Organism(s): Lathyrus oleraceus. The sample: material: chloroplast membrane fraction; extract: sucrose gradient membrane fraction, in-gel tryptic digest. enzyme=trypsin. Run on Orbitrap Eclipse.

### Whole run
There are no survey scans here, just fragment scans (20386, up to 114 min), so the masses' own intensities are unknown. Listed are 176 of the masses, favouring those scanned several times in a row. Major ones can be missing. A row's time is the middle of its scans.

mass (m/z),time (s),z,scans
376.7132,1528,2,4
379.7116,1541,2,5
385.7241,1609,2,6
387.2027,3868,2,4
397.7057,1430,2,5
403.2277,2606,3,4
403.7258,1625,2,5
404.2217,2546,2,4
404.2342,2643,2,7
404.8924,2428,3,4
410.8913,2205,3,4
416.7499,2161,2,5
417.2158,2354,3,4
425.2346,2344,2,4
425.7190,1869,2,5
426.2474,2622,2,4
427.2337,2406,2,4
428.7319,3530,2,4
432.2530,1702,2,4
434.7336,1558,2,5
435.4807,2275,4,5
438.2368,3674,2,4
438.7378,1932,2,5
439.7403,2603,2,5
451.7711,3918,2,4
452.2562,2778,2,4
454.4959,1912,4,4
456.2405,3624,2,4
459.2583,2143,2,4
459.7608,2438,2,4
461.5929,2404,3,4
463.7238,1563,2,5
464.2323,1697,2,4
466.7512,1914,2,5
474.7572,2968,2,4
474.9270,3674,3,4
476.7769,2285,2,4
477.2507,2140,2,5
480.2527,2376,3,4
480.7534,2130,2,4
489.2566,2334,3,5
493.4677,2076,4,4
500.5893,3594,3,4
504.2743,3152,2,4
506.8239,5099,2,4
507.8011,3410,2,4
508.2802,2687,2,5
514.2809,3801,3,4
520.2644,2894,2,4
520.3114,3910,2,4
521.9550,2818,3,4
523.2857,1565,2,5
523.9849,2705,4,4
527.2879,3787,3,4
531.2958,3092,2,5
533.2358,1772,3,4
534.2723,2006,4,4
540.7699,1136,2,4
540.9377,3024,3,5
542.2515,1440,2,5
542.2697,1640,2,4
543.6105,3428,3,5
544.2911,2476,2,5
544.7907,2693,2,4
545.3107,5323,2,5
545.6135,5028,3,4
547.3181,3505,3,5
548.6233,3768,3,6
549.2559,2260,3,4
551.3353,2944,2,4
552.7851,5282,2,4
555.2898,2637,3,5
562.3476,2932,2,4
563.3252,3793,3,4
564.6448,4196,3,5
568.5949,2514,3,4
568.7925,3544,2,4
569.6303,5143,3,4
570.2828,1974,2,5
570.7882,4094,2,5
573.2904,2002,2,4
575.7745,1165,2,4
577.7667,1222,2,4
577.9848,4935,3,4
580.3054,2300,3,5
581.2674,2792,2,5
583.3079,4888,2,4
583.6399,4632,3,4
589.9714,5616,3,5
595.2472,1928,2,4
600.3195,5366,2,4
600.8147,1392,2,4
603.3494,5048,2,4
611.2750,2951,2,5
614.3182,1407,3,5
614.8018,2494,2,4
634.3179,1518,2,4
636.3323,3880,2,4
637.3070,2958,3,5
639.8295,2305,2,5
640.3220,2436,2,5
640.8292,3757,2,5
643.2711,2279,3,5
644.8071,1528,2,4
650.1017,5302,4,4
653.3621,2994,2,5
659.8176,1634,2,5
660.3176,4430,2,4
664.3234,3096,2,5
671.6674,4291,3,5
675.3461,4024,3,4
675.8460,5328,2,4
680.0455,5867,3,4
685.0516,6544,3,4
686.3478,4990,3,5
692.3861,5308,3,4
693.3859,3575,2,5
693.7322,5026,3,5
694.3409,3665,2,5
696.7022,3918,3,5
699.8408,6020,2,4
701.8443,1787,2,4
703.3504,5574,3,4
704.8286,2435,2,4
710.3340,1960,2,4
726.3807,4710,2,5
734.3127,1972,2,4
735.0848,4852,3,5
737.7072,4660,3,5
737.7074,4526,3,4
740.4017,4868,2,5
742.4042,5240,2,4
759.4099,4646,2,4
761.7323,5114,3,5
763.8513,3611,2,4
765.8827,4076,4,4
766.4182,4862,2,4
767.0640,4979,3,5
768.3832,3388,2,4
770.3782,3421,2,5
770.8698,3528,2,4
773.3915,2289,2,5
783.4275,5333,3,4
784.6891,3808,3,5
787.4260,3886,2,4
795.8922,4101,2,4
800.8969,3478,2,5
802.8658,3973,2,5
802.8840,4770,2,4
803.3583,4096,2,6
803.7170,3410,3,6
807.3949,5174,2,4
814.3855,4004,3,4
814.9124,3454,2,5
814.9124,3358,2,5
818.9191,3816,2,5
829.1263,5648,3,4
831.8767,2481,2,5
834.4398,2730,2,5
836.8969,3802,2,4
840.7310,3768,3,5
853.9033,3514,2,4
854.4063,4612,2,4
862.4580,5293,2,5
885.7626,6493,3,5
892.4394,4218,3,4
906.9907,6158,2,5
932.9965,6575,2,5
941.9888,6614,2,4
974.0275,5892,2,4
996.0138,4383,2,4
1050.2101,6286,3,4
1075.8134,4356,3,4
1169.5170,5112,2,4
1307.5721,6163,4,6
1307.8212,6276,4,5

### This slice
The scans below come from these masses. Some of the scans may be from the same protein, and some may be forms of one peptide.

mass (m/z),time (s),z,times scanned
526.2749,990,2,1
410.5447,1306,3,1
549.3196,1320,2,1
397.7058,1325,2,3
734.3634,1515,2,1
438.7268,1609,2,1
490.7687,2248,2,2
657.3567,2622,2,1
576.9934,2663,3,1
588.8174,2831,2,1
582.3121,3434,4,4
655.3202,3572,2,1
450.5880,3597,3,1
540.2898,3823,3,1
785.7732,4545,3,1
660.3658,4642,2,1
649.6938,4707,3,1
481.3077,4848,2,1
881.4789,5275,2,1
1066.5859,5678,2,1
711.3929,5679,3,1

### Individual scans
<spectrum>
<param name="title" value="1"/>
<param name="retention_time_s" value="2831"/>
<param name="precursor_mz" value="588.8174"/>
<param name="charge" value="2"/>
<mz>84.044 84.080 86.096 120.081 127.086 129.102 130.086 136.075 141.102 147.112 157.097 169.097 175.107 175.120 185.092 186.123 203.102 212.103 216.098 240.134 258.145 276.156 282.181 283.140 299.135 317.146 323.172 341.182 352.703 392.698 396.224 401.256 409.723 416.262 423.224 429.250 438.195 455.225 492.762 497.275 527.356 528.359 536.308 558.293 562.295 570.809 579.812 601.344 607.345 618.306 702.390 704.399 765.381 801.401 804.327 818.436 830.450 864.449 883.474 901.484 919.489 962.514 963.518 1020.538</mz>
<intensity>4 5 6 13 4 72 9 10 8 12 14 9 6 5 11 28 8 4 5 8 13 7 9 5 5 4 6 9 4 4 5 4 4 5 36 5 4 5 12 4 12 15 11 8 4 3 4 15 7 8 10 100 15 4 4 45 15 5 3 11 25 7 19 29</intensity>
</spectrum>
Top candidate: GVTTNPAIFEK - 99%
From: Transaldolase (KIW84_071042, A0A9D4VI08)
Fragment ions:
84.044	imm. E-H2O
84.080	imm. K-NH3
86.096	imm. L/I
120.081	imm. F
129.102	a2
130.086	y1-NH3
141.102	int. PA-CO
147.112	y1
157.097	b2
169.097	int. PA
175.107	int. TT-CO
185.092	int. TT-H2O
203.102	int. TT
212.103	int. NP
216.098	int. TN
240.134	b3-H2O
258.145	b3
276.156	y2
282.181	int. PAI
283.140	int. NPA
299.135	int. TTN-H2O
317.146	int. TTN
341.182	b4-H2O
352.703	y6²⁺
396.224	int. NPAI
409.723	y7²⁺
423.224	y3
429.250	int. PAIF
455.225	b5-H2O
536.308	y4
558.293	int. PAIFE
579.812	precursor-H2O²⁺
607.345	y5
704.399	y6
818.436	y7
883.474	b9-H2O
901.484	b9
919.489	y8
1020.538	y9
Looks chimeric with: KDSSTVFVAGATGQAGIR (3+, m/z 588.98): y1 175.120, y4 416.262, y6 601.344, b6 618.306, y7 702.390, b7 765.381, y9 830.450, b8 864.449

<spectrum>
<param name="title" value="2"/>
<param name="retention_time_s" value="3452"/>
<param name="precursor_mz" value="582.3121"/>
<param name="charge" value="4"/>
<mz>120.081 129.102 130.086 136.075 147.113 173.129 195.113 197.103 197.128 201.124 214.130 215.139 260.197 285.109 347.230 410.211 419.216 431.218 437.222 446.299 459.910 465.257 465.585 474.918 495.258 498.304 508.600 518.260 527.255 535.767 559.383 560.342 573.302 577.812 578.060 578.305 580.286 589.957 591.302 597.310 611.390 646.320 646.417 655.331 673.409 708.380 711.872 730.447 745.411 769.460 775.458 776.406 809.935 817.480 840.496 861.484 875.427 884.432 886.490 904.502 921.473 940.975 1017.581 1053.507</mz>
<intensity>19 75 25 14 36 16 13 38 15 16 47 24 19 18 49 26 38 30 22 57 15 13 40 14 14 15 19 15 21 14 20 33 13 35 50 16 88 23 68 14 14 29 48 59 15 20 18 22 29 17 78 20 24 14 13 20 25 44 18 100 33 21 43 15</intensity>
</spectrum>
Top candidate: GRPPGDKESEKQIEESIVSLK - 99%
From: Major facilitator superfamily (MFS) profile domain-containing protein (KIW84_075686, A0A9D4VW02)
Fragment ions:
129.102	y1-H2O
130.086	y1-NH3
147.113	y1
173.129	int. SI-CO
195.113	int. PP
197.103	b2-NH3
201.124	int. SI
214.130	b2
215.139	y4-NH3²⁺
260.197	y2
347.230	y3
410.211	b8-H2O²⁺
419.216	b8²⁺
437.222	b12³⁺
446.299	y4
465.257	b5
474.918	b13³⁺
495.258	int. PPGDK
527.255	b10²⁺
559.383	y5
577.812	precursor-H2O⁴⁺
578.060	precursor-NH3⁴⁺
580.286	b6
589.957	b16³⁺
591.302	b11²⁺
646.320	b12-H2O²⁺
646.417	y6
655.331	b12²⁺
708.380	b7
711.872	b13²⁺
745.411	y13²⁺
775.458	y7
809.935	y14²⁺
875.427	b16-H2O²⁺
884.432	b16²⁺
886.490	y8-H2O
904.502	y8
940.975	b17²⁺
1017.581	y9
1053.507	b10

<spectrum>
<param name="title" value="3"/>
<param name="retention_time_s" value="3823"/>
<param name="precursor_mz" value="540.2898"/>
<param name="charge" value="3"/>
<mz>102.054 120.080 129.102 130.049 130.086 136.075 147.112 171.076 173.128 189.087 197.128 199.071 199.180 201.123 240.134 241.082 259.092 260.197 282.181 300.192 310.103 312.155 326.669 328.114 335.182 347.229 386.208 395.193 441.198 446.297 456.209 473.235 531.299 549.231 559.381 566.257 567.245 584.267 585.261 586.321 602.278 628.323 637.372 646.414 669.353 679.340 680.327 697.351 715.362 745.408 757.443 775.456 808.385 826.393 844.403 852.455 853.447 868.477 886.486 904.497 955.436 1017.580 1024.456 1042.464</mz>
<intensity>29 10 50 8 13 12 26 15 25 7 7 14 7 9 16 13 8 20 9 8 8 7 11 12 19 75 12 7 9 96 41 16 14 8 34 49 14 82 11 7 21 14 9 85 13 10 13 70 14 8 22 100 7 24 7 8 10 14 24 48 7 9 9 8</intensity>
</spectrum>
Against scan 2, this peptide measures about 707.37 Da lighter. Shared peaks include that scan's y3, y4, y5, y6, y7, y8, y9 and y13²⁺.
Top candidate: ESEKQIEESIVSLK - 99%
From: Major facilitator superfamily (MFS) profile domain-containing protein (KIW84_075686, A0A9D4VW02)
Fragment ions:
102.054	a1
129.102	y1-H2O
130.086	y1-NH3
147.112	y1
173.128	int. SI-CO
189.087	a2
199.071	b2-H2O
201.123	int. SI
241.082	int. EE-H2O
259.092	int. EE
260.197	y2
282.181	int. SIV-H2O
300.192	int. SIV
328.114	b3-H2O
347.229	y3
446.297	y4
456.209	b4-H2O
473.235	int. SEKQ
559.381	y5
584.267	b5-H2O
602.278	b5
637.372	y11²⁺
646.414	y6
697.351	b6-H2O
715.362	b6
745.408	y13²⁺
757.443	y7-H2O
775.456	y7
826.393	b7-H2O
844.403	b7
886.486	y8-H2O
904.497	y8
955.436	b8-H2O
1017.580	y9
1042.464	b9-H2O

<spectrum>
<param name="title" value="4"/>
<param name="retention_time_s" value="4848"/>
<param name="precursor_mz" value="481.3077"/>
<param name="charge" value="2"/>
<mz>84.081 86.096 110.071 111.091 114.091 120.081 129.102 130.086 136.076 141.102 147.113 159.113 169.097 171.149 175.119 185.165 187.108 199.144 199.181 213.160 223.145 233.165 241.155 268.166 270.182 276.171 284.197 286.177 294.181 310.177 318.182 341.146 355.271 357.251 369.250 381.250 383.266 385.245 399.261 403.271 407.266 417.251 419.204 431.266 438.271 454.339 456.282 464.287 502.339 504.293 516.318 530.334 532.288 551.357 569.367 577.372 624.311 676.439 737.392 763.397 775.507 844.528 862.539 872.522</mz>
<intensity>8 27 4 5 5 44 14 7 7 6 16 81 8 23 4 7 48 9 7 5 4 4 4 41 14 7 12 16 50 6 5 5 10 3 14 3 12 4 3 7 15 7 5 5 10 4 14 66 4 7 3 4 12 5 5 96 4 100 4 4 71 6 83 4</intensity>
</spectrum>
Top candidate: VSVVIGLFK - 99%
From: Major facilitator superfamily (MFS) profile domain-containing protein (KIW84_075686, A0A9D4VW02)
Fragment ions:
84.081	imm. K-NH3
86.096	imm. L/I
120.081	imm. F
129.102	y1-H2O
130.086	y1-NH3
147.113	y1
159.113	a2
169.097	b2-H2O
171.149	int. VV-CO
185.165	int. VI-CO
187.108	b2
199.144	int. VV
213.160	int. VI
268.166	b3-H2O
270.182	int. VIG
276.171	y2-H2O
284.197	int. IGL
286.177	b3
294.181	y2
318.182	int. GLF
357.251	a4
369.250	int. VVIG
383.266	int. VIGL
385.245	b4
399.261	int. SVVI
407.266	y3
431.266	int. IGLF
464.287	y4
577.372	y5
676.439	y6
775.507	y7
844.528	y8-H2O
862.539	y8

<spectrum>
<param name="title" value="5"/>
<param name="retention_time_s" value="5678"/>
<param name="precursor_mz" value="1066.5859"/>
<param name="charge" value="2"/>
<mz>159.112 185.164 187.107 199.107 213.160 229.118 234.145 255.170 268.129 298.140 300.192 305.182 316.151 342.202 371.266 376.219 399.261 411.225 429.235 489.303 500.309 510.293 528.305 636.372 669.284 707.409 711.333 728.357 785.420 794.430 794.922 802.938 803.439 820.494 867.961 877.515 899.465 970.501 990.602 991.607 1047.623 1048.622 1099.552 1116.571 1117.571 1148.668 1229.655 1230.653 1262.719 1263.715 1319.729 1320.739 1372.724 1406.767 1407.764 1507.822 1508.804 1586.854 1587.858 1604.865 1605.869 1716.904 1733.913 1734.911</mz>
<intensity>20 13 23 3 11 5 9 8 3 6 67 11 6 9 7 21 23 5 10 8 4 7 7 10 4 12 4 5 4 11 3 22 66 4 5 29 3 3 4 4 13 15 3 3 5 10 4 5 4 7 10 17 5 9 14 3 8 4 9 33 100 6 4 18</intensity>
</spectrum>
Top candidate: SVLVEPTSGNTGIGLAFIAASK - 99%
From: Cysteine synthase (KIW84_073094, A0A9D4VMZ2)
Fragment ions:
159.112	a2
185.164	int. VL-CO
187.107	b2
199.107	int. PT
213.160	int. VL
229.118	int. VE
234.145	y2
300.192	b3
305.182	y3
342.202	int. LVE
371.266	a4
376.219	y4
399.261	b4
489.303	y5
500.309	a5
510.293	b5-H2O
528.305	b5
636.372	y6
707.409	y7
794.430	y17-NH3²⁺
802.938	y17²⁺
820.494	y8
877.515	y9
990.602	y10
991.607	y10 iso1
1047.623	y11
1048.622	y11 iso1
1148.668	y12
1262.719	y13
1319.729	y14
1406.767	y15
1407.764	y15 iso1
1507.822	y16
1586.854	y17-H2O
1604.865	y17
1733.913	y18

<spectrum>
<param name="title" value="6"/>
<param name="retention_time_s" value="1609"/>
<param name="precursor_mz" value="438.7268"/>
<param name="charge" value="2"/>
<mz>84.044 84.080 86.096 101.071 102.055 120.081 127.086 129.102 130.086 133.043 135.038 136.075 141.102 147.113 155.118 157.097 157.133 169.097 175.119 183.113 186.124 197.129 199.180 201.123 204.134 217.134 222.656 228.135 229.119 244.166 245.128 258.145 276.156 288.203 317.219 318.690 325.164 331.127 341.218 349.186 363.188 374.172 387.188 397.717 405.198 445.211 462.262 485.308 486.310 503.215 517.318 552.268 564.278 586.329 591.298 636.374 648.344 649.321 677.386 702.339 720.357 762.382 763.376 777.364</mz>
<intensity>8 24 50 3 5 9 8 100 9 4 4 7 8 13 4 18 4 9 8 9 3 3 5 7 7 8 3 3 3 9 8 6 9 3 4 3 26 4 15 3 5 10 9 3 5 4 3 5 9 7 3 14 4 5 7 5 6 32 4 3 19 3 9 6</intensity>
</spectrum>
Top candidate: GVAPFEEK - 99%
From: 4-hydroxy-3-methylbut-2-en-1-yl diphosphate synthase (ferredoxin), chloroplastic (KIW84_057699, A0A9D4X561)
Fragment ions:
84.044	imm. E-H2O
84.080	imm. K-NH3
102.055	imm. E
120.081	imm. F
129.102	a2
130.086	y1-NH3
141.102	int. AP-CO
147.113	y1
157.097	b2
169.097	int. AP
217.134	int. PF-CO
228.135	b3
245.128	int. PF
258.145	y2-H2O
276.156	y2
325.164	y5²⁺
374.172	int. PFE
387.188	y3-H2O
405.198	y3
445.211	int. APFE
503.215	int. PFEE
552.268	y4
649.321	y5
720.357	y6
Looks chimeric with: GKYSGALPPTPPK (3+, m/z 438.25): b2 186.124, y2 244.166, y3 341.218, b3 349.186, b6 564.278, y6 636.374

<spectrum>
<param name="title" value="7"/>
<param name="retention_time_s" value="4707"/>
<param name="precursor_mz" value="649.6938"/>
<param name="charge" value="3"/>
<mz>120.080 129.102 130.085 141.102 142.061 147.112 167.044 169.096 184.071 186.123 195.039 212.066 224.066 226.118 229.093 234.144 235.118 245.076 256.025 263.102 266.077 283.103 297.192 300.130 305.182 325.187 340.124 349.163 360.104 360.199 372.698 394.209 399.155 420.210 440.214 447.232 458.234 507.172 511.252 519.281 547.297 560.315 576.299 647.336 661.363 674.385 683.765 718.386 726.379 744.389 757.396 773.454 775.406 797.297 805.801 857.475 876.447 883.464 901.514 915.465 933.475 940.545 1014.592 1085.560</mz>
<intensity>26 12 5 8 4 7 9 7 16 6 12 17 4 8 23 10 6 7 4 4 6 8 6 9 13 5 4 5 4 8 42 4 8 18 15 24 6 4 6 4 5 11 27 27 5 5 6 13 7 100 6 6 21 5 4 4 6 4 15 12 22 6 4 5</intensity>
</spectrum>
Top candidate: GKIDIFVAGIGTGGTISGAGR - 99%
From: Cysteine synthase (KIW84_073094, A0A9D4VMZ2)
Fragment ions:
120.080	imm. F
141.102	b3-H2O²⁺
169.096	b2-NH3
186.123	b2
360.199	y4
447.232	y5
458.234	y11-H2O²⁺
560.315	y6
661.363	y7
674.385	b6
718.386	y8
757.396	y9-H2O
773.454	b7
775.406	y9
876.447	y10
901.514	b9
915.465	y11-H2O
933.475	y11
1014.592	b10

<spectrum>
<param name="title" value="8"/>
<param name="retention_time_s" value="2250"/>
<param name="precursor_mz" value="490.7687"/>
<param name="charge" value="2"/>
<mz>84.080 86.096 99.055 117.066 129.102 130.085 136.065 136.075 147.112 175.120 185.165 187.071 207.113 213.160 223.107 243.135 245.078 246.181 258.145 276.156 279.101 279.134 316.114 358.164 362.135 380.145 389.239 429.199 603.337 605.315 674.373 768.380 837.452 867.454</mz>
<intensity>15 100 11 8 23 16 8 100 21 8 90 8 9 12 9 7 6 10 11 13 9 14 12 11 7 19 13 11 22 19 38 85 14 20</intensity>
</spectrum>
Top candidate: IVYDTLEK - 99%
From: heme oxygenase (biliverdin-producing) (HO1, Q93VB1)
Fragment ions:
84.080	imm. K-NH3
86.096	imm. L/I
129.102	y1-H2O
130.085	y1-NH3
136.075	imm. Y
147.112	y1
185.165	a2
213.160	b2
243.135	int. LE
258.145	y2-H2O
276.156	y2
362.135	int. YDT-H2O
380.145	int. YDT
389.239	y3
605.315	y5
768.380	y6
867.454	y7

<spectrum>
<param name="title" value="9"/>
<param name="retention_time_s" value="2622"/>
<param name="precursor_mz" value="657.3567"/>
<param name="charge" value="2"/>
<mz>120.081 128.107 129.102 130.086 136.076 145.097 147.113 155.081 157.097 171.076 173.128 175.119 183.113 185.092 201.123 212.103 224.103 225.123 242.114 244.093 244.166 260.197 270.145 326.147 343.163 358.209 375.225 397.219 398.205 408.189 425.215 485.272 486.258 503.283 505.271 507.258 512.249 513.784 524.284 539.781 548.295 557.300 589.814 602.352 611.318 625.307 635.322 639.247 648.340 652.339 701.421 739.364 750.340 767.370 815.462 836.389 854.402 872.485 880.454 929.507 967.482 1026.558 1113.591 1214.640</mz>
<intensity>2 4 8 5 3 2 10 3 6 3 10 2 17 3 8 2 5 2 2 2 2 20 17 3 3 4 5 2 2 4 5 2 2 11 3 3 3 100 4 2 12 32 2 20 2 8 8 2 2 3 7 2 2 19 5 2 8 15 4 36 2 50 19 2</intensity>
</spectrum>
Top candidate: VTSPGGNVVQDIK - 99%
From: GOLD domain-containing protein (KIW84_065528, A0A9D4WEX0)
Fragment ions:
129.102	y1-H2O
130.086	y1-NH3
147.113	y1
155.081	int. PG
157.097	int. SP-CO
173.128	a2
183.113	b2-H2O
185.092	int. SP
201.123	b2
212.103	int. PGG
224.103	int. SPG-H2O
242.114	int. SPG
244.093	int. QD
260.197	y2
270.145	b3-H2O
326.147	int. PGGN
343.163	int. VQD
375.225	y3
425.215	int. PGGNV
485.272	y4-H2O
486.258	y4-NH3
503.283	y4
505.271	y10-NH3²⁺
513.784	y10²⁺
524.284	int. PGGNVV
548.295	y11-H2O²⁺
557.300	y11²⁺
602.352	y5
701.421	y6
815.462	y7
872.485	y8
929.507	y9
1026.558	y10
1113.591	y11
1214.640	y12

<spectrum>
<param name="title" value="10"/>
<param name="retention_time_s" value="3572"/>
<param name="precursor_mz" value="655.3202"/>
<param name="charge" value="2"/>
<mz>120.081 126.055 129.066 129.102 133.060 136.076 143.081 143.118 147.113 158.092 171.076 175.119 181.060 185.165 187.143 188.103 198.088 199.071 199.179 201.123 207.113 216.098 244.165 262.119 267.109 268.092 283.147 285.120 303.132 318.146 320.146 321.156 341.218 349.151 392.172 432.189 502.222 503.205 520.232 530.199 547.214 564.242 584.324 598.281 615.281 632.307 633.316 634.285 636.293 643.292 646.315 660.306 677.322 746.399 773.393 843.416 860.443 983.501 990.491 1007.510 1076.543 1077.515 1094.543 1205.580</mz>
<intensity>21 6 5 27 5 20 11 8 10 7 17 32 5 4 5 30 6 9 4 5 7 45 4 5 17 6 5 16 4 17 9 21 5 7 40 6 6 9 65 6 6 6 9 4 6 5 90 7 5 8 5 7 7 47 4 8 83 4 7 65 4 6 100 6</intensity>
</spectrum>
Top candidate: NTSFNLLQGC[Carbamidomethyl]R - 99%
From: 4-hydroxy-3-methylbut-2-en-1-yl diphosphate synthase (ferredoxin), chloroplastic (KIW84_057699, A0A9D4X561)
Fragment ions:
120.081	imm. F
158.092	y1-NH3
175.119	y1
188.103	a2
198.088	b2-H2O
199.071	b2-NH3
216.098	b2
262.119	int. FN
285.120	b3-H2O
303.132	b3
341.218	int. NLL
349.151	int. SFN
392.172	y3
432.189	b4-H2O
502.222	y4-H2O
503.205	y4-NH3
520.232	y4
547.214	b5-NH3
564.242	b5
633.316	y5
646.315	precursor-H2O²⁺
660.306	b6-NH3
677.322	b6
746.399	y6
843.416	y7-NH3
860.443	y7
990.491	y8-NH3
1007.510	y8
1076.543	y9-H2O
1077.515	y9-NH3
1094.543	y9

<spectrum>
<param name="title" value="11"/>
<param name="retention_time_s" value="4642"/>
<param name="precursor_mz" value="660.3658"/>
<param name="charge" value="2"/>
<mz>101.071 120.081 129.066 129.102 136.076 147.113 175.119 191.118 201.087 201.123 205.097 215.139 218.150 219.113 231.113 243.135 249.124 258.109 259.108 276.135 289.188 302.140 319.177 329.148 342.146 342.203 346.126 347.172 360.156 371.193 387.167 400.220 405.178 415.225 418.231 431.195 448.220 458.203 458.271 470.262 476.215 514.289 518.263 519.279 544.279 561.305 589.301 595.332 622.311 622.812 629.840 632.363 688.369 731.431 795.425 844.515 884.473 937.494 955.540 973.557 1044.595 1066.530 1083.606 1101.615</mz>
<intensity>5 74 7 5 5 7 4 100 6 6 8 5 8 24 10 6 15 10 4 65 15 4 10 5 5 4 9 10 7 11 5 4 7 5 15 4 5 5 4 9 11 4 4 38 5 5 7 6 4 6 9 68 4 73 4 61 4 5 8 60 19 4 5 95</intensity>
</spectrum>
Top candidate: AFGAELVLTEAAK - 99%
From: Cysteine synthase (KIW84_073094, A0A9D4VMZ2)
Fragment ions:
101.071	int. GA-CO
120.081	imm. F
129.066	int. GA
129.102	y1-H2O
147.113	y1
191.118	a2
201.087	int. AE
201.123	y2-NH3
205.097	int. FG
215.139	int. LT
218.150	y2
219.113	b2
243.135	int. EL
258.109	int. GAE
276.135	b3
289.188	y3
319.177	a4
342.203	int. ELV
347.172	b4
371.193	int. GAEL
400.220	y4-H2O
405.178	int. FGAE
418.231	y4
448.220	a5
458.203	b5-H2O
476.215	b5
514.289	y10-NH3²⁺
519.279	y5
561.305	a6
589.301	b6
632.363	y6
688.369	b7
731.431	y7
844.515	y8
955.540	y9-H2O
973.557	y9
1044.595	y10
1083.606	y11-H2O
1101.615	y11

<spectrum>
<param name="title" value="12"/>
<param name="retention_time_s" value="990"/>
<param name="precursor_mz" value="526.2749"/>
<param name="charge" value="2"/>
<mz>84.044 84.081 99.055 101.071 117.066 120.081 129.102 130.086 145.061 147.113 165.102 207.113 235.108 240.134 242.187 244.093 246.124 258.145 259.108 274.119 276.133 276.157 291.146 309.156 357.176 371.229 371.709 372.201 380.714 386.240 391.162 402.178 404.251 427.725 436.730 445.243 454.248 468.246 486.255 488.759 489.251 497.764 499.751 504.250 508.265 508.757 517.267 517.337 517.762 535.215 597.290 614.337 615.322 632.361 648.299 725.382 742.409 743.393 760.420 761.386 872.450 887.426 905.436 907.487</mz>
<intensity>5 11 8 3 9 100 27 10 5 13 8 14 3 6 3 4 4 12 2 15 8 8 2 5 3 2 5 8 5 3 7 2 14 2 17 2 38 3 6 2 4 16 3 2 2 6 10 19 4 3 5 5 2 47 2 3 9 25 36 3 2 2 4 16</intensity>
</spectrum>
Top candidate: GSFQDLKEK - 99%
From: Major facilitator superfamily (MFS) profile domain-containing protein (KIW84_075686, A0A9D4VW02)
Fragment ions:
84.044	imm. E-H2O
84.081	imm. K-NH3
101.071	imm. Q
117.066	a2
120.081	imm. F
129.102	y1-H2O
130.086	y1-NH3
145.061	b2
147.113	y1
207.113	int. SF-CO
235.108	int. SF
242.187	int. LK
244.093	int. QD
258.145	y2-H2O
274.119	b3-H2O
276.133	int. FQ
276.157	y2
357.176	int. QDL
371.229	int. LKE
371.709	y6-H2O²⁺
372.201	y6-NH3²⁺
380.714	y6²⁺
386.240	y3-H2O
391.162	int. FQD
402.178	b4-H2O
404.251	y3
445.243	y7-H2O²⁺
454.248	y7²⁺
486.255	int. DLKE
488.759	y8-H2O²⁺
489.251	y8-NH3²⁺
497.764	y8²⁺
517.267	precursor-H2O²⁺
517.337	y4
517.762	precursor-NH3²⁺
535.215	b5
632.361	y5
648.299	b6
742.409	y6-H2O
743.393	y6-NH3
760.420	y6
887.426	b8-H2O
905.436	b8
907.487	y7

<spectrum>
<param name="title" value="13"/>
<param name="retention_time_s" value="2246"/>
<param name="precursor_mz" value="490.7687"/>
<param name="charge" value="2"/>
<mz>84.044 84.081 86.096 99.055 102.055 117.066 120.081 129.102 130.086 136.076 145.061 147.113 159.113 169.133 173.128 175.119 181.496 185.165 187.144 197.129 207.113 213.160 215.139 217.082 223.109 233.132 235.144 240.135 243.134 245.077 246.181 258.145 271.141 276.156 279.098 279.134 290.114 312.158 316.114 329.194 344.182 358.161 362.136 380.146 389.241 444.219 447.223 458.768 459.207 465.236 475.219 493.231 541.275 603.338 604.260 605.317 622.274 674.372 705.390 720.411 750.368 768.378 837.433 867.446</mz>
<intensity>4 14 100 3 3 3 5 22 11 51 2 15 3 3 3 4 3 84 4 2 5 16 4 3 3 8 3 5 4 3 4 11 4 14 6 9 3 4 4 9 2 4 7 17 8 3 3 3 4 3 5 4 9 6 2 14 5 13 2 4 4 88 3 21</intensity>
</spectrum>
Same precursor as scan 8 and at about the same time. The peaks in common include that scan's b2, y1, y2, y3, y5, y6 and y7.
Top candidate: IVYDTLEK - 99%
From: heme oxygenase (biliverdin-producing) (HO1, Q93VB1)
Fragment ions:
84.044	imm. E-H2O
84.081	imm. K-NH3
86.096	imm. L/I
102.055	imm. E
129.102	y1-H2O
130.086	y1-NH3
136.076	imm. Y
147.113	y1
185.165	a2
187.144	int. TL-CO
197.129	int. TL-H2O
213.160	b2
215.139	int. TL
217.082	int. DT
243.134	int. LE
258.145	y2-H2O
276.156	y2
279.098	int. YD
344.182	int. TLE
362.136	int. YDT-H2O
380.146	int. YDT
389.241	y3
459.207	int. DTLE
493.231	int. YDTL
605.317	y5
705.390	b6
750.368	y6-H2O
768.378	y6
867.446	y7

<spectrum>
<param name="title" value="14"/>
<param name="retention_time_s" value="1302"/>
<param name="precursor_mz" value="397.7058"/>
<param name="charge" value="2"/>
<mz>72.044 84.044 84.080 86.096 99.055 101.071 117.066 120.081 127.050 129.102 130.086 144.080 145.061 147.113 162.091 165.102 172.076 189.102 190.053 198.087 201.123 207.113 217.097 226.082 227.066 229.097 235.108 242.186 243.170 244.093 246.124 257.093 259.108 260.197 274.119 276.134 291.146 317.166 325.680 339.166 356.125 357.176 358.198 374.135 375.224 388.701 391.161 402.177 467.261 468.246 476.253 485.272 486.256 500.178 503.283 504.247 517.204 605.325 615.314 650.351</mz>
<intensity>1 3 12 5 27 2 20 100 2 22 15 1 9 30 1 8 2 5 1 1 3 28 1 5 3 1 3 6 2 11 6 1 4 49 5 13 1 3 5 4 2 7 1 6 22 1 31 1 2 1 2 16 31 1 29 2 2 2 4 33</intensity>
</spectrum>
Compared with scan 12, this peptide measures about 257.14 Da lighter. Recurring here: that scan's b2 and y1. Shifted by that mass, divided by the ion's charge: that scan's y4 to 260.197 (y2 here), y5 to 375.224 (y3 here), y6 to 503.283 (y4 here), y7 to 650.351 (y5 here), y7²⁺ to 325.680 (y5²⁺ here).
Top candidate: GSFQDLK - 99%
From: Major facilitator superfamily (MFS) profile domain-containing protein (KIW84_075686, A0A9D4VW02)
Fragment ions:
84.044	imm. Q-NH3
84.080	imm. K-NH3
86.096	imm. L/I
101.071	imm. Q
117.066	a2
120.081	imm. F
127.050	b2-H2O
129.102	y1-H2O
130.086	y1-NH3
145.061	b2
147.113	y1
207.113	int. SF-CO
217.097	int. SF-H2O
235.108	int. SF
242.186	y2-H2O
243.170	y2-NH3
244.093	int. QD
260.197	y2
274.119	b3-H2O
276.134	int. FQ
317.166	y5-NH3²⁺
325.680	y5²⁺
357.176	int. QDL
358.198	y3-NH3
375.224	y3
388.701	precursor-H2O²⁺
391.161	int. FQD
402.177	b4-H2O
485.272	y4-H2O
486.256	y4-NH3
503.283	y4
504.247	int. FQDL
517.204	b5-H2O
650.351	y5

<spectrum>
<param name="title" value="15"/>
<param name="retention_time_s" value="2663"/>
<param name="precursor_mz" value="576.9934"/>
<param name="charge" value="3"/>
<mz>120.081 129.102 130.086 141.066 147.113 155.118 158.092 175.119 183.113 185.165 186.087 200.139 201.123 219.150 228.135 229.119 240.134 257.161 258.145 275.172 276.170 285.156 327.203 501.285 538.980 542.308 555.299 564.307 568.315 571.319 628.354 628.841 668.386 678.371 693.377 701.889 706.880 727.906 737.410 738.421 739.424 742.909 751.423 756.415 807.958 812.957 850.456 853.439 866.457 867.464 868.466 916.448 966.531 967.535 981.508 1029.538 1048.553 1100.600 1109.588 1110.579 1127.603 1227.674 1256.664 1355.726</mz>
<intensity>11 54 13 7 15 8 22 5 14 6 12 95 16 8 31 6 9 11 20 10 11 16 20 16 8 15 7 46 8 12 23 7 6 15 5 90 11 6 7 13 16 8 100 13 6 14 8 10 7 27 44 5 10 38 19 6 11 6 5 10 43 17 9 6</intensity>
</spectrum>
Top candidate: NLVFKPEREELVQK - 99%
From: Cyanobacterial aminoacyl-tRNA synthetase CAAD domain-containing protein (KIW84_045588, A0A9D4XJG1)
Fragment ions:
120.081	imm. F
129.102	y1-H2O
130.086	y1-NH3
147.113	y1
200.139	a2
228.135	b2
257.161	y2-H2O
258.145	y2-NH3
275.172	y2
276.170	int. FK
327.203	b3
501.285	y12³⁺
538.980	y13³⁺
555.299	y9-H2O²⁺
564.307	y9²⁺
571.319	precursor-NH3³⁺
628.354	y10²⁺
678.371	b11²⁺
693.377	y11-NH3²⁺
701.889	y11²⁺
727.906	b12²⁺
742.909	y12-NH3²⁺
751.423	y12²⁺
807.958	y13²⁺
967.535	b8-NH3
1109.588	y9-H2O
1110.579	y9-NH3
1127.603	y9
1355.726	b11

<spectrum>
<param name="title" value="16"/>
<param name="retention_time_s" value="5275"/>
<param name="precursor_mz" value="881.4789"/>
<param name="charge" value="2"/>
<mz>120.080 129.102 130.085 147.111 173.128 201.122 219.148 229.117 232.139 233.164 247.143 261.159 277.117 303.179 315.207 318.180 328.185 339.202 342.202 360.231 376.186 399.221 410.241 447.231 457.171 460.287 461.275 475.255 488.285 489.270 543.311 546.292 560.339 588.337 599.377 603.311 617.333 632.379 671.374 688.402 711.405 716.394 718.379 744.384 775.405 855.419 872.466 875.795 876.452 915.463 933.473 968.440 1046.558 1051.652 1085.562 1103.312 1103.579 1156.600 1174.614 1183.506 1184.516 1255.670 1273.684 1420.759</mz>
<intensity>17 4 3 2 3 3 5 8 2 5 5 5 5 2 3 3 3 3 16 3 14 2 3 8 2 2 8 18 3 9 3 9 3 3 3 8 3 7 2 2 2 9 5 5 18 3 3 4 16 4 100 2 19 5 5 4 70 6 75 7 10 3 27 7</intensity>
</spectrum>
Against scan 7, the neutral mass is about 185.12 Da lighter. The peaks in common include that scan's y5, y8, y9, y10 and y11. Shifted by that mass: that scan's b6 to 489.270 (b4 here), b7 to 588.337 (b5 here), b9 to 716.394 (b7 here).
Top candidate: IDIFVAGIGTGGTISGAGR - 99%
From: Cysteine synthase (KIW84_073094, A0A9D4VMZ2)
Fragment ions:
120.080	imm. F
201.122	a2
219.148	int. FV-CO
229.117	b2
232.139	y2
233.164	int. IF-CO
247.143	int. FV
261.159	int. IF
303.179	y3
318.180	int. FVA
342.202	b3
376.186	int. DIF
447.231	y5
461.275	a4
475.255	int. DIFV
489.270	b4
588.337	b5
688.402	a7
716.394	b7
718.379	y8
775.405	y9
872.466	precursor-H2O²⁺
876.452	y10
915.463	y11-H2O
933.473	y11
1046.558	y12
1085.562	y13-H2O
1103.579	y13
1156.600	y14-H2O
1174.614	y14
1255.670	y15-H2O
1273.684	y15
1420.759	y16

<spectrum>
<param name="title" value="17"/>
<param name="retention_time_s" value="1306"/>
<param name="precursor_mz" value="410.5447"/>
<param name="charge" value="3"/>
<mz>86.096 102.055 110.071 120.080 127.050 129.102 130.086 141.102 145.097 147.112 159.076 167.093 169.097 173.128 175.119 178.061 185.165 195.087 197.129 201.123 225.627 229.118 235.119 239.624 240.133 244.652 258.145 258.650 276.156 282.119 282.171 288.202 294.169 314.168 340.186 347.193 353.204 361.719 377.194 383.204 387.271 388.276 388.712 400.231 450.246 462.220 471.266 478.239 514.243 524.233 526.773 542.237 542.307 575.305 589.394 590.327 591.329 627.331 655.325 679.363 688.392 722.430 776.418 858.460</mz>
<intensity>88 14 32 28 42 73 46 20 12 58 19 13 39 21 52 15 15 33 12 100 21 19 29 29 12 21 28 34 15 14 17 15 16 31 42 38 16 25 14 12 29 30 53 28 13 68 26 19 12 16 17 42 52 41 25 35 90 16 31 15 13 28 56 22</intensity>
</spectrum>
Top candidate: IGHSM[Oxidation]ILDAEK - 99%
From: Cysteine synthase (KIW84_073094, A0A9D4VMZ2)
Fragment ions:
86.096	imm. L/I
102.055	imm. E
110.071	imm. H
129.102	y1-H2O
130.086	y1-NH3
147.112	y1
258.145	y2-H2O
276.156	y2
282.119	int. GHS
347.193	y3
377.194	b4-H2O
462.220	y4
478.239	b5-CH4SO
514.243	a5
524.233	b5-H2O
542.237	b5
575.305	y5
591.329	b6-CH4SO
627.331	a6
655.325	b6
688.392	y6
858.460	y8-CH4SO
Looks chimeric with: GDPAIPHAAPQR (3+, m/z 410.55): y1 175.119, y3 400.231, y4 471.266, y5 542.307, y6 679.363, y7 776.418

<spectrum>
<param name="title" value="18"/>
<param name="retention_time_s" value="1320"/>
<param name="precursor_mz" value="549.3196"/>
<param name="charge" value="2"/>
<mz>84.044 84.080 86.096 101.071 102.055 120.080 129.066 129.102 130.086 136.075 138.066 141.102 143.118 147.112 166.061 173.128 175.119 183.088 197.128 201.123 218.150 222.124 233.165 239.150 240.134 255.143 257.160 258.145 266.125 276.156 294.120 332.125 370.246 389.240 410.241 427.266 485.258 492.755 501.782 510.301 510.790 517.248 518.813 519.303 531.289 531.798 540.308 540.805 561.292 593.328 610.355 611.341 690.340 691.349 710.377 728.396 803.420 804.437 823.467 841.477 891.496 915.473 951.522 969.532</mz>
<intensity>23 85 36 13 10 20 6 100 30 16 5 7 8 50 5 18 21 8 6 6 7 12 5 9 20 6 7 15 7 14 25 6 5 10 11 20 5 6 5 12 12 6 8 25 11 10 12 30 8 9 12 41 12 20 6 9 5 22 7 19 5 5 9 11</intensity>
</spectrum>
Top candidate: KTTAHAVLEK - 65%
From: non-specific serine/threonine protein kinase (KIW84_041247, A0A9D4X833), if the peptide is right
Fragment ions:
84.044	imm. E-H2O
84.080	imm. K-NH3
86.096	imm. L/I
102.055	imm. E
129.102	y1-H2O
130.086	y1-NH3
147.112	y1
258.145	y2-H2O
276.156	y2
389.240	y3
540.308	precursor-H2O²⁺
540.805	precursor-NH3²⁺
951.522	b9
969.532	y9

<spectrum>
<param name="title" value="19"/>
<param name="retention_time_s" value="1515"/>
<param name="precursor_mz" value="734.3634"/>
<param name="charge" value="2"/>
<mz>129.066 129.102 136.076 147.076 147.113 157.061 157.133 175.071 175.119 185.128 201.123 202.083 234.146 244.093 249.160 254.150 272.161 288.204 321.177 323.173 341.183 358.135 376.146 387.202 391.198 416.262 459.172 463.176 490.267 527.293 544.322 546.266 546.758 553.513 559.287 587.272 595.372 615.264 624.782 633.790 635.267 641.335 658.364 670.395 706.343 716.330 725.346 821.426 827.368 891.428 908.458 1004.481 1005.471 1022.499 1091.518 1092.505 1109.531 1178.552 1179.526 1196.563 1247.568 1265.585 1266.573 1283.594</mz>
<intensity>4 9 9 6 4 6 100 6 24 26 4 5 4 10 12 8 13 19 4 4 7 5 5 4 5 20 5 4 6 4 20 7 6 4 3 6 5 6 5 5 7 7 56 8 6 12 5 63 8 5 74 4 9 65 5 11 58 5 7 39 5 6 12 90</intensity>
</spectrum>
Top candidate: AISSSNSYNQQLR - 99%
From: Transaldolase (KIW84_071042, A0A9D4VI08)
Fragment ions:
136.076	imm. Y
147.076	int. SS-CO
157.061	int. SS-H2O
157.133	a2
175.071	int. SS
175.119	y1
185.128	b2
201.123	int. IS
202.083	int. SN
254.150	b3-H2O
272.161	b3
288.204	y2
341.183	b4-H2O
376.146	int. SSSN
416.262	y3
527.293	y4-NH3
544.322	y4
546.266	y9-H2O²⁺
546.758	y9-NH3²⁺
633.790	y11-NH3²⁺
641.335	y5-NH3
658.364	y5
821.426	y6
891.428	y7-NH3
908.458	y7
1004.481	y8-H2O
1005.471	y8-NH3
1022.499	y8
1091.518	y9-H2O
1092.505	y9-NH3
1109.531	y9
1178.552	y10-H2O
1179.526	y10-NH3
1196.563	y10
1265.585	y11-H2O
1266.573	y11-NH3
1283.594	y11

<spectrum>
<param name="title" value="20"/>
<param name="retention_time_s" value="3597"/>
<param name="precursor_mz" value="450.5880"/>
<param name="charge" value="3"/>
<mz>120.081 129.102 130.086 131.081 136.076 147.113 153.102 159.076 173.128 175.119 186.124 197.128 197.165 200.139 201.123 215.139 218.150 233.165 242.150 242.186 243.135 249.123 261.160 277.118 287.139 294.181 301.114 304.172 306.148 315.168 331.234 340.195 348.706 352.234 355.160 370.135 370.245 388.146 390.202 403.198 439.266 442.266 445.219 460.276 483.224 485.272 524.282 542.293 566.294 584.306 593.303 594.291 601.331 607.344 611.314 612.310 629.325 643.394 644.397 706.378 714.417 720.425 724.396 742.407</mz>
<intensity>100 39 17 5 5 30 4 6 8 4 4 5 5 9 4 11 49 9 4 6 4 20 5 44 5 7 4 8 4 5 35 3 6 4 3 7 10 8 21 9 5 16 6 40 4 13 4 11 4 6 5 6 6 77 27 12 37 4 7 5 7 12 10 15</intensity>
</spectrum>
Top candidate: unidentified
Part of the spectrum fits: KLQDGSLFEIAK (3+, m/z 450.25): y1 147.113, y2 218.150, b2 242.186, y3 331.234, b3 370.245, y4 460.276, b4 485.272, b5 542.293, y5 607.344, b6 629.325, y6 720.425, b7 742.407

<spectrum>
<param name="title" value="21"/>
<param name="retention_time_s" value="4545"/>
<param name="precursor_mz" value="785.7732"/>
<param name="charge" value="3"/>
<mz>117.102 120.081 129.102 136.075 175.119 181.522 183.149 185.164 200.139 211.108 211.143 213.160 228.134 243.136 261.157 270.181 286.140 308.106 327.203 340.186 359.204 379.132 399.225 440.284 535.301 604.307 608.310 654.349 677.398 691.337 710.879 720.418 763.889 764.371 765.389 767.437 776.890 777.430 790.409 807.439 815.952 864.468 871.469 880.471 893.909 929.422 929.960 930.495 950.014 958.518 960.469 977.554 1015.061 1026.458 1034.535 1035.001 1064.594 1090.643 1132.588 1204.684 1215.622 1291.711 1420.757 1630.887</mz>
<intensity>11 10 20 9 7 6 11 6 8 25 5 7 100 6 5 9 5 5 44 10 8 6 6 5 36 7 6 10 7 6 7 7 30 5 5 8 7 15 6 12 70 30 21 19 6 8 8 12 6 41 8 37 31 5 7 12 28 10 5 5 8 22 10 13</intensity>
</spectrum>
Top candidate: VQVIGVEPLESNILSGGKPGPHK - 99%
From: Cysteine synthase (KIW84_073094, A0A9D4VMZ2)
Fragment ions:
129.102	y1-H2O
183.149	int. PL-CO
185.164	int. VI-CO
200.139	a2
211.108	b2-NH3
211.143	int. PL
213.160	int. VI
228.134	b2
243.136	int. LE
270.181	int. VIG
286.140	int. GVE
327.203	b3
340.186	int. EPL
399.225	int. IGVE
440.284	b4
535.301	y5
654.349	int. PLESNI
710.879	y14²⁺
720.418	y7
777.430	y8
807.439	y16-NH3²⁺
815.952	y16²⁺
864.468	y9
871.469	y17-H2O²⁺
880.471	y17²⁺
950.014	y19-NH3²⁺
958.518	y19²⁺
977.554	y10
1015.061	y20²⁺
1064.594	b10
1090.643	y11
1204.684	y12
1291.711	y13
1420.757	y14
1630.887	y16

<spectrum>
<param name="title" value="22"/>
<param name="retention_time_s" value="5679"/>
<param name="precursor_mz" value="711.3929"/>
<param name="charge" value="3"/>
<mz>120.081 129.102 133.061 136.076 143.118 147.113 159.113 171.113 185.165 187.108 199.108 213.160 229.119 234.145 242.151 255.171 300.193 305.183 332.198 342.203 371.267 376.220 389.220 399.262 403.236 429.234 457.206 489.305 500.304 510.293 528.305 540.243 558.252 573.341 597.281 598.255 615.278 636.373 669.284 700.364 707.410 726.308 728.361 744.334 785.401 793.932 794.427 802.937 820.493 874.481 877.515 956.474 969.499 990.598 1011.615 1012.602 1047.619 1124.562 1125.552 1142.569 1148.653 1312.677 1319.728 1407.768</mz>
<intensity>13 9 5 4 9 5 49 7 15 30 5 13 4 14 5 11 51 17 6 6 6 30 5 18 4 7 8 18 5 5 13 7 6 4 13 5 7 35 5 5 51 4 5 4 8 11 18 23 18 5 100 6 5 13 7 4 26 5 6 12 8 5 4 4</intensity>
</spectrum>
The same neutral mass as scan 5, at another charge and at about the same time. Recurring here: scan 5's y6, y7, y8, y9, y10, y11, y14 and y17²⁺.
Top candidate: SVLVEPTSGNTGIGLAFIAASK - 99%
From: Cysteine synthase (KIW84_073094, A0A9D4VMZ2)
Fragment ions:
120.081	imm. F
129.102	y1-H2O
143.118	int. GI-CO
147.113	y1
159.113	a2
171.113	int. GI
185.165	int. VL-CO
187.108	b2
199.108	int. PT
213.160	int. VL
229.119	int. VE
234.145	y2
242.151	int. GLA
300.193	b3
305.183	y3
332.198	int. LAF
342.203	int. LVE
371.267	a4
376.220	y4
389.220	int. GLAF
399.262	b4
403.236	int. AFIA
457.206	int. PTSGN
489.305	y5
510.293	b5-H2O
528.305	b5
558.252	int. PTSGNT
636.373	y6
707.410	y7
793.932	y17-H2O²⁺
794.427	y17-NH3²⁺
802.937	y17²⁺
820.493	y8
877.515	y9
990.598	y10
1047.619	y11
1124.562	b12-H2O
1125.552	b12-NH3
1142.569	b12
1312.677	b14
1319.728	y14

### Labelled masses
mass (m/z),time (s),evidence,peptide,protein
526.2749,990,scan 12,GSFQDLKEK,Major facilitator superfamily (MFS) profile domain-containing protein (A0A9D4VW02)
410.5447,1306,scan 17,IGHSM[Oxidation]ILDAEK,Cysteine synthase (A0A9D4VMZ2)
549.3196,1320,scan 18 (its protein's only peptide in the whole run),KTTAHAVLEK (uncertain),"non-specific serine/threonine protein kinase (A0A9D4X833), if the peptide is right (rests on one peptide)"
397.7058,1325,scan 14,GSFQDLK,Major facilitator superfamily (MFS) profile domain-containing protein (A0A9D4VW02)
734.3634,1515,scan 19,AISSSNSYNQQLR,Transaldolase (A0A9D4VI08)
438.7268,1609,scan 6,GVAPFEEK,"4-hydroxy-3-methylbut-2-en-1-yl diphosphate synthase (ferredoxin), chloroplastic (A0A9D4X561)"
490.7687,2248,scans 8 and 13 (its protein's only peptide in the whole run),IVYDTLEK,HO1 (rests on one peptide)
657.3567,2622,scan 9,VTSPGGNVVQDIK,GOLD domain-containing protein (A0A9D4WEX0)
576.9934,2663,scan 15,NLVFKPEREELVQK,Cyanobacterial aminoacyl-tRNA synthetase CAAD domain-containing protein (A0A9D4XJG1)
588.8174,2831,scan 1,GVTTNPAIFEK,Transaldolase (A0A9D4VI08)
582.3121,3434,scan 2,GRPPGDKESEKQIEESIVSLK,Major facilitator superfamily (MFS) profile domain-containing protein (A0A9D4VW02)
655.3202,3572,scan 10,NTSFNLLQGC[Carbamidomethyl]R,"4-hydroxy-3-methylbut-2-en-1-yl diphosphate synthase (ferredoxin), chloroplastic (A0A9D4X561)"
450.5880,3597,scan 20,unknown,-
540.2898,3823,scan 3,ESEKQIEESIVSLK,Major facilitator superfamily (MFS) profile domain-containing protein (A0A9D4VW02)
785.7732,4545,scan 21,VQVIGVEPLESNILSGGKPGPHK,Cysteine synthase (A0A9D4VMZ2)
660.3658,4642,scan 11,AFGAELVLTEAAK,Cysteine synthase (A0A9D4VMZ2)
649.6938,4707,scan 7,GKIDIFVAGIGTGGTISGAGR,Cysteine synthase (A0A9D4VMZ2)
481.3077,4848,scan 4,VSVVIGLFK,Major facilitator superfamily (MFS) profile domain-containing protein (A0A9D4VW02)
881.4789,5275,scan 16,IDIFVAGIGTGGTISGAGR,Cysteine synthase (A0A9D4VMZ2)
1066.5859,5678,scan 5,SVLVEPTSGNTGIGLAFIAASK,Cysteine synthase (A0A9D4VMZ2)
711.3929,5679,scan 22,SVLVEPTSGNTGIGLAFIAASK,Cysteine synthase (A0A9D4VMZ2)

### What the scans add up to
- Scans 1 and 19: 2 peptides of Transaldolase (KIW84_071042, A0A9D4VI08). These scans cover residues 95-118 of its 423 residues.
- Scans 2, 3, 4, 12 and 14: 5 peptides of Major facilitator superfamily (MFS) profile domain-containing protein (KIW84_075686, A0A9D4VW02). These scans cover residues 292-300, 310-330 and 394-402 of its 552 residues.
- Scans 5, 7, 11, 16, 17, 21 and 22: 6 peptides of Cysteine synthase (KIW84_073094, A0A9D4VMZ2). These scans cover residues 112-122, 131-152, 174-186, 234-254 and 263-285 of its 385 residues.
- Scans 6 and 10: 2 peptides of 4-hydroxy-3-methylbut-2-en-1-yl diphosphate synthase (ferredoxin), chloroplastic (KIW84_057699, A0A9D4X561). These scans cover residues 372-379 and 623-633 of its 740 residues.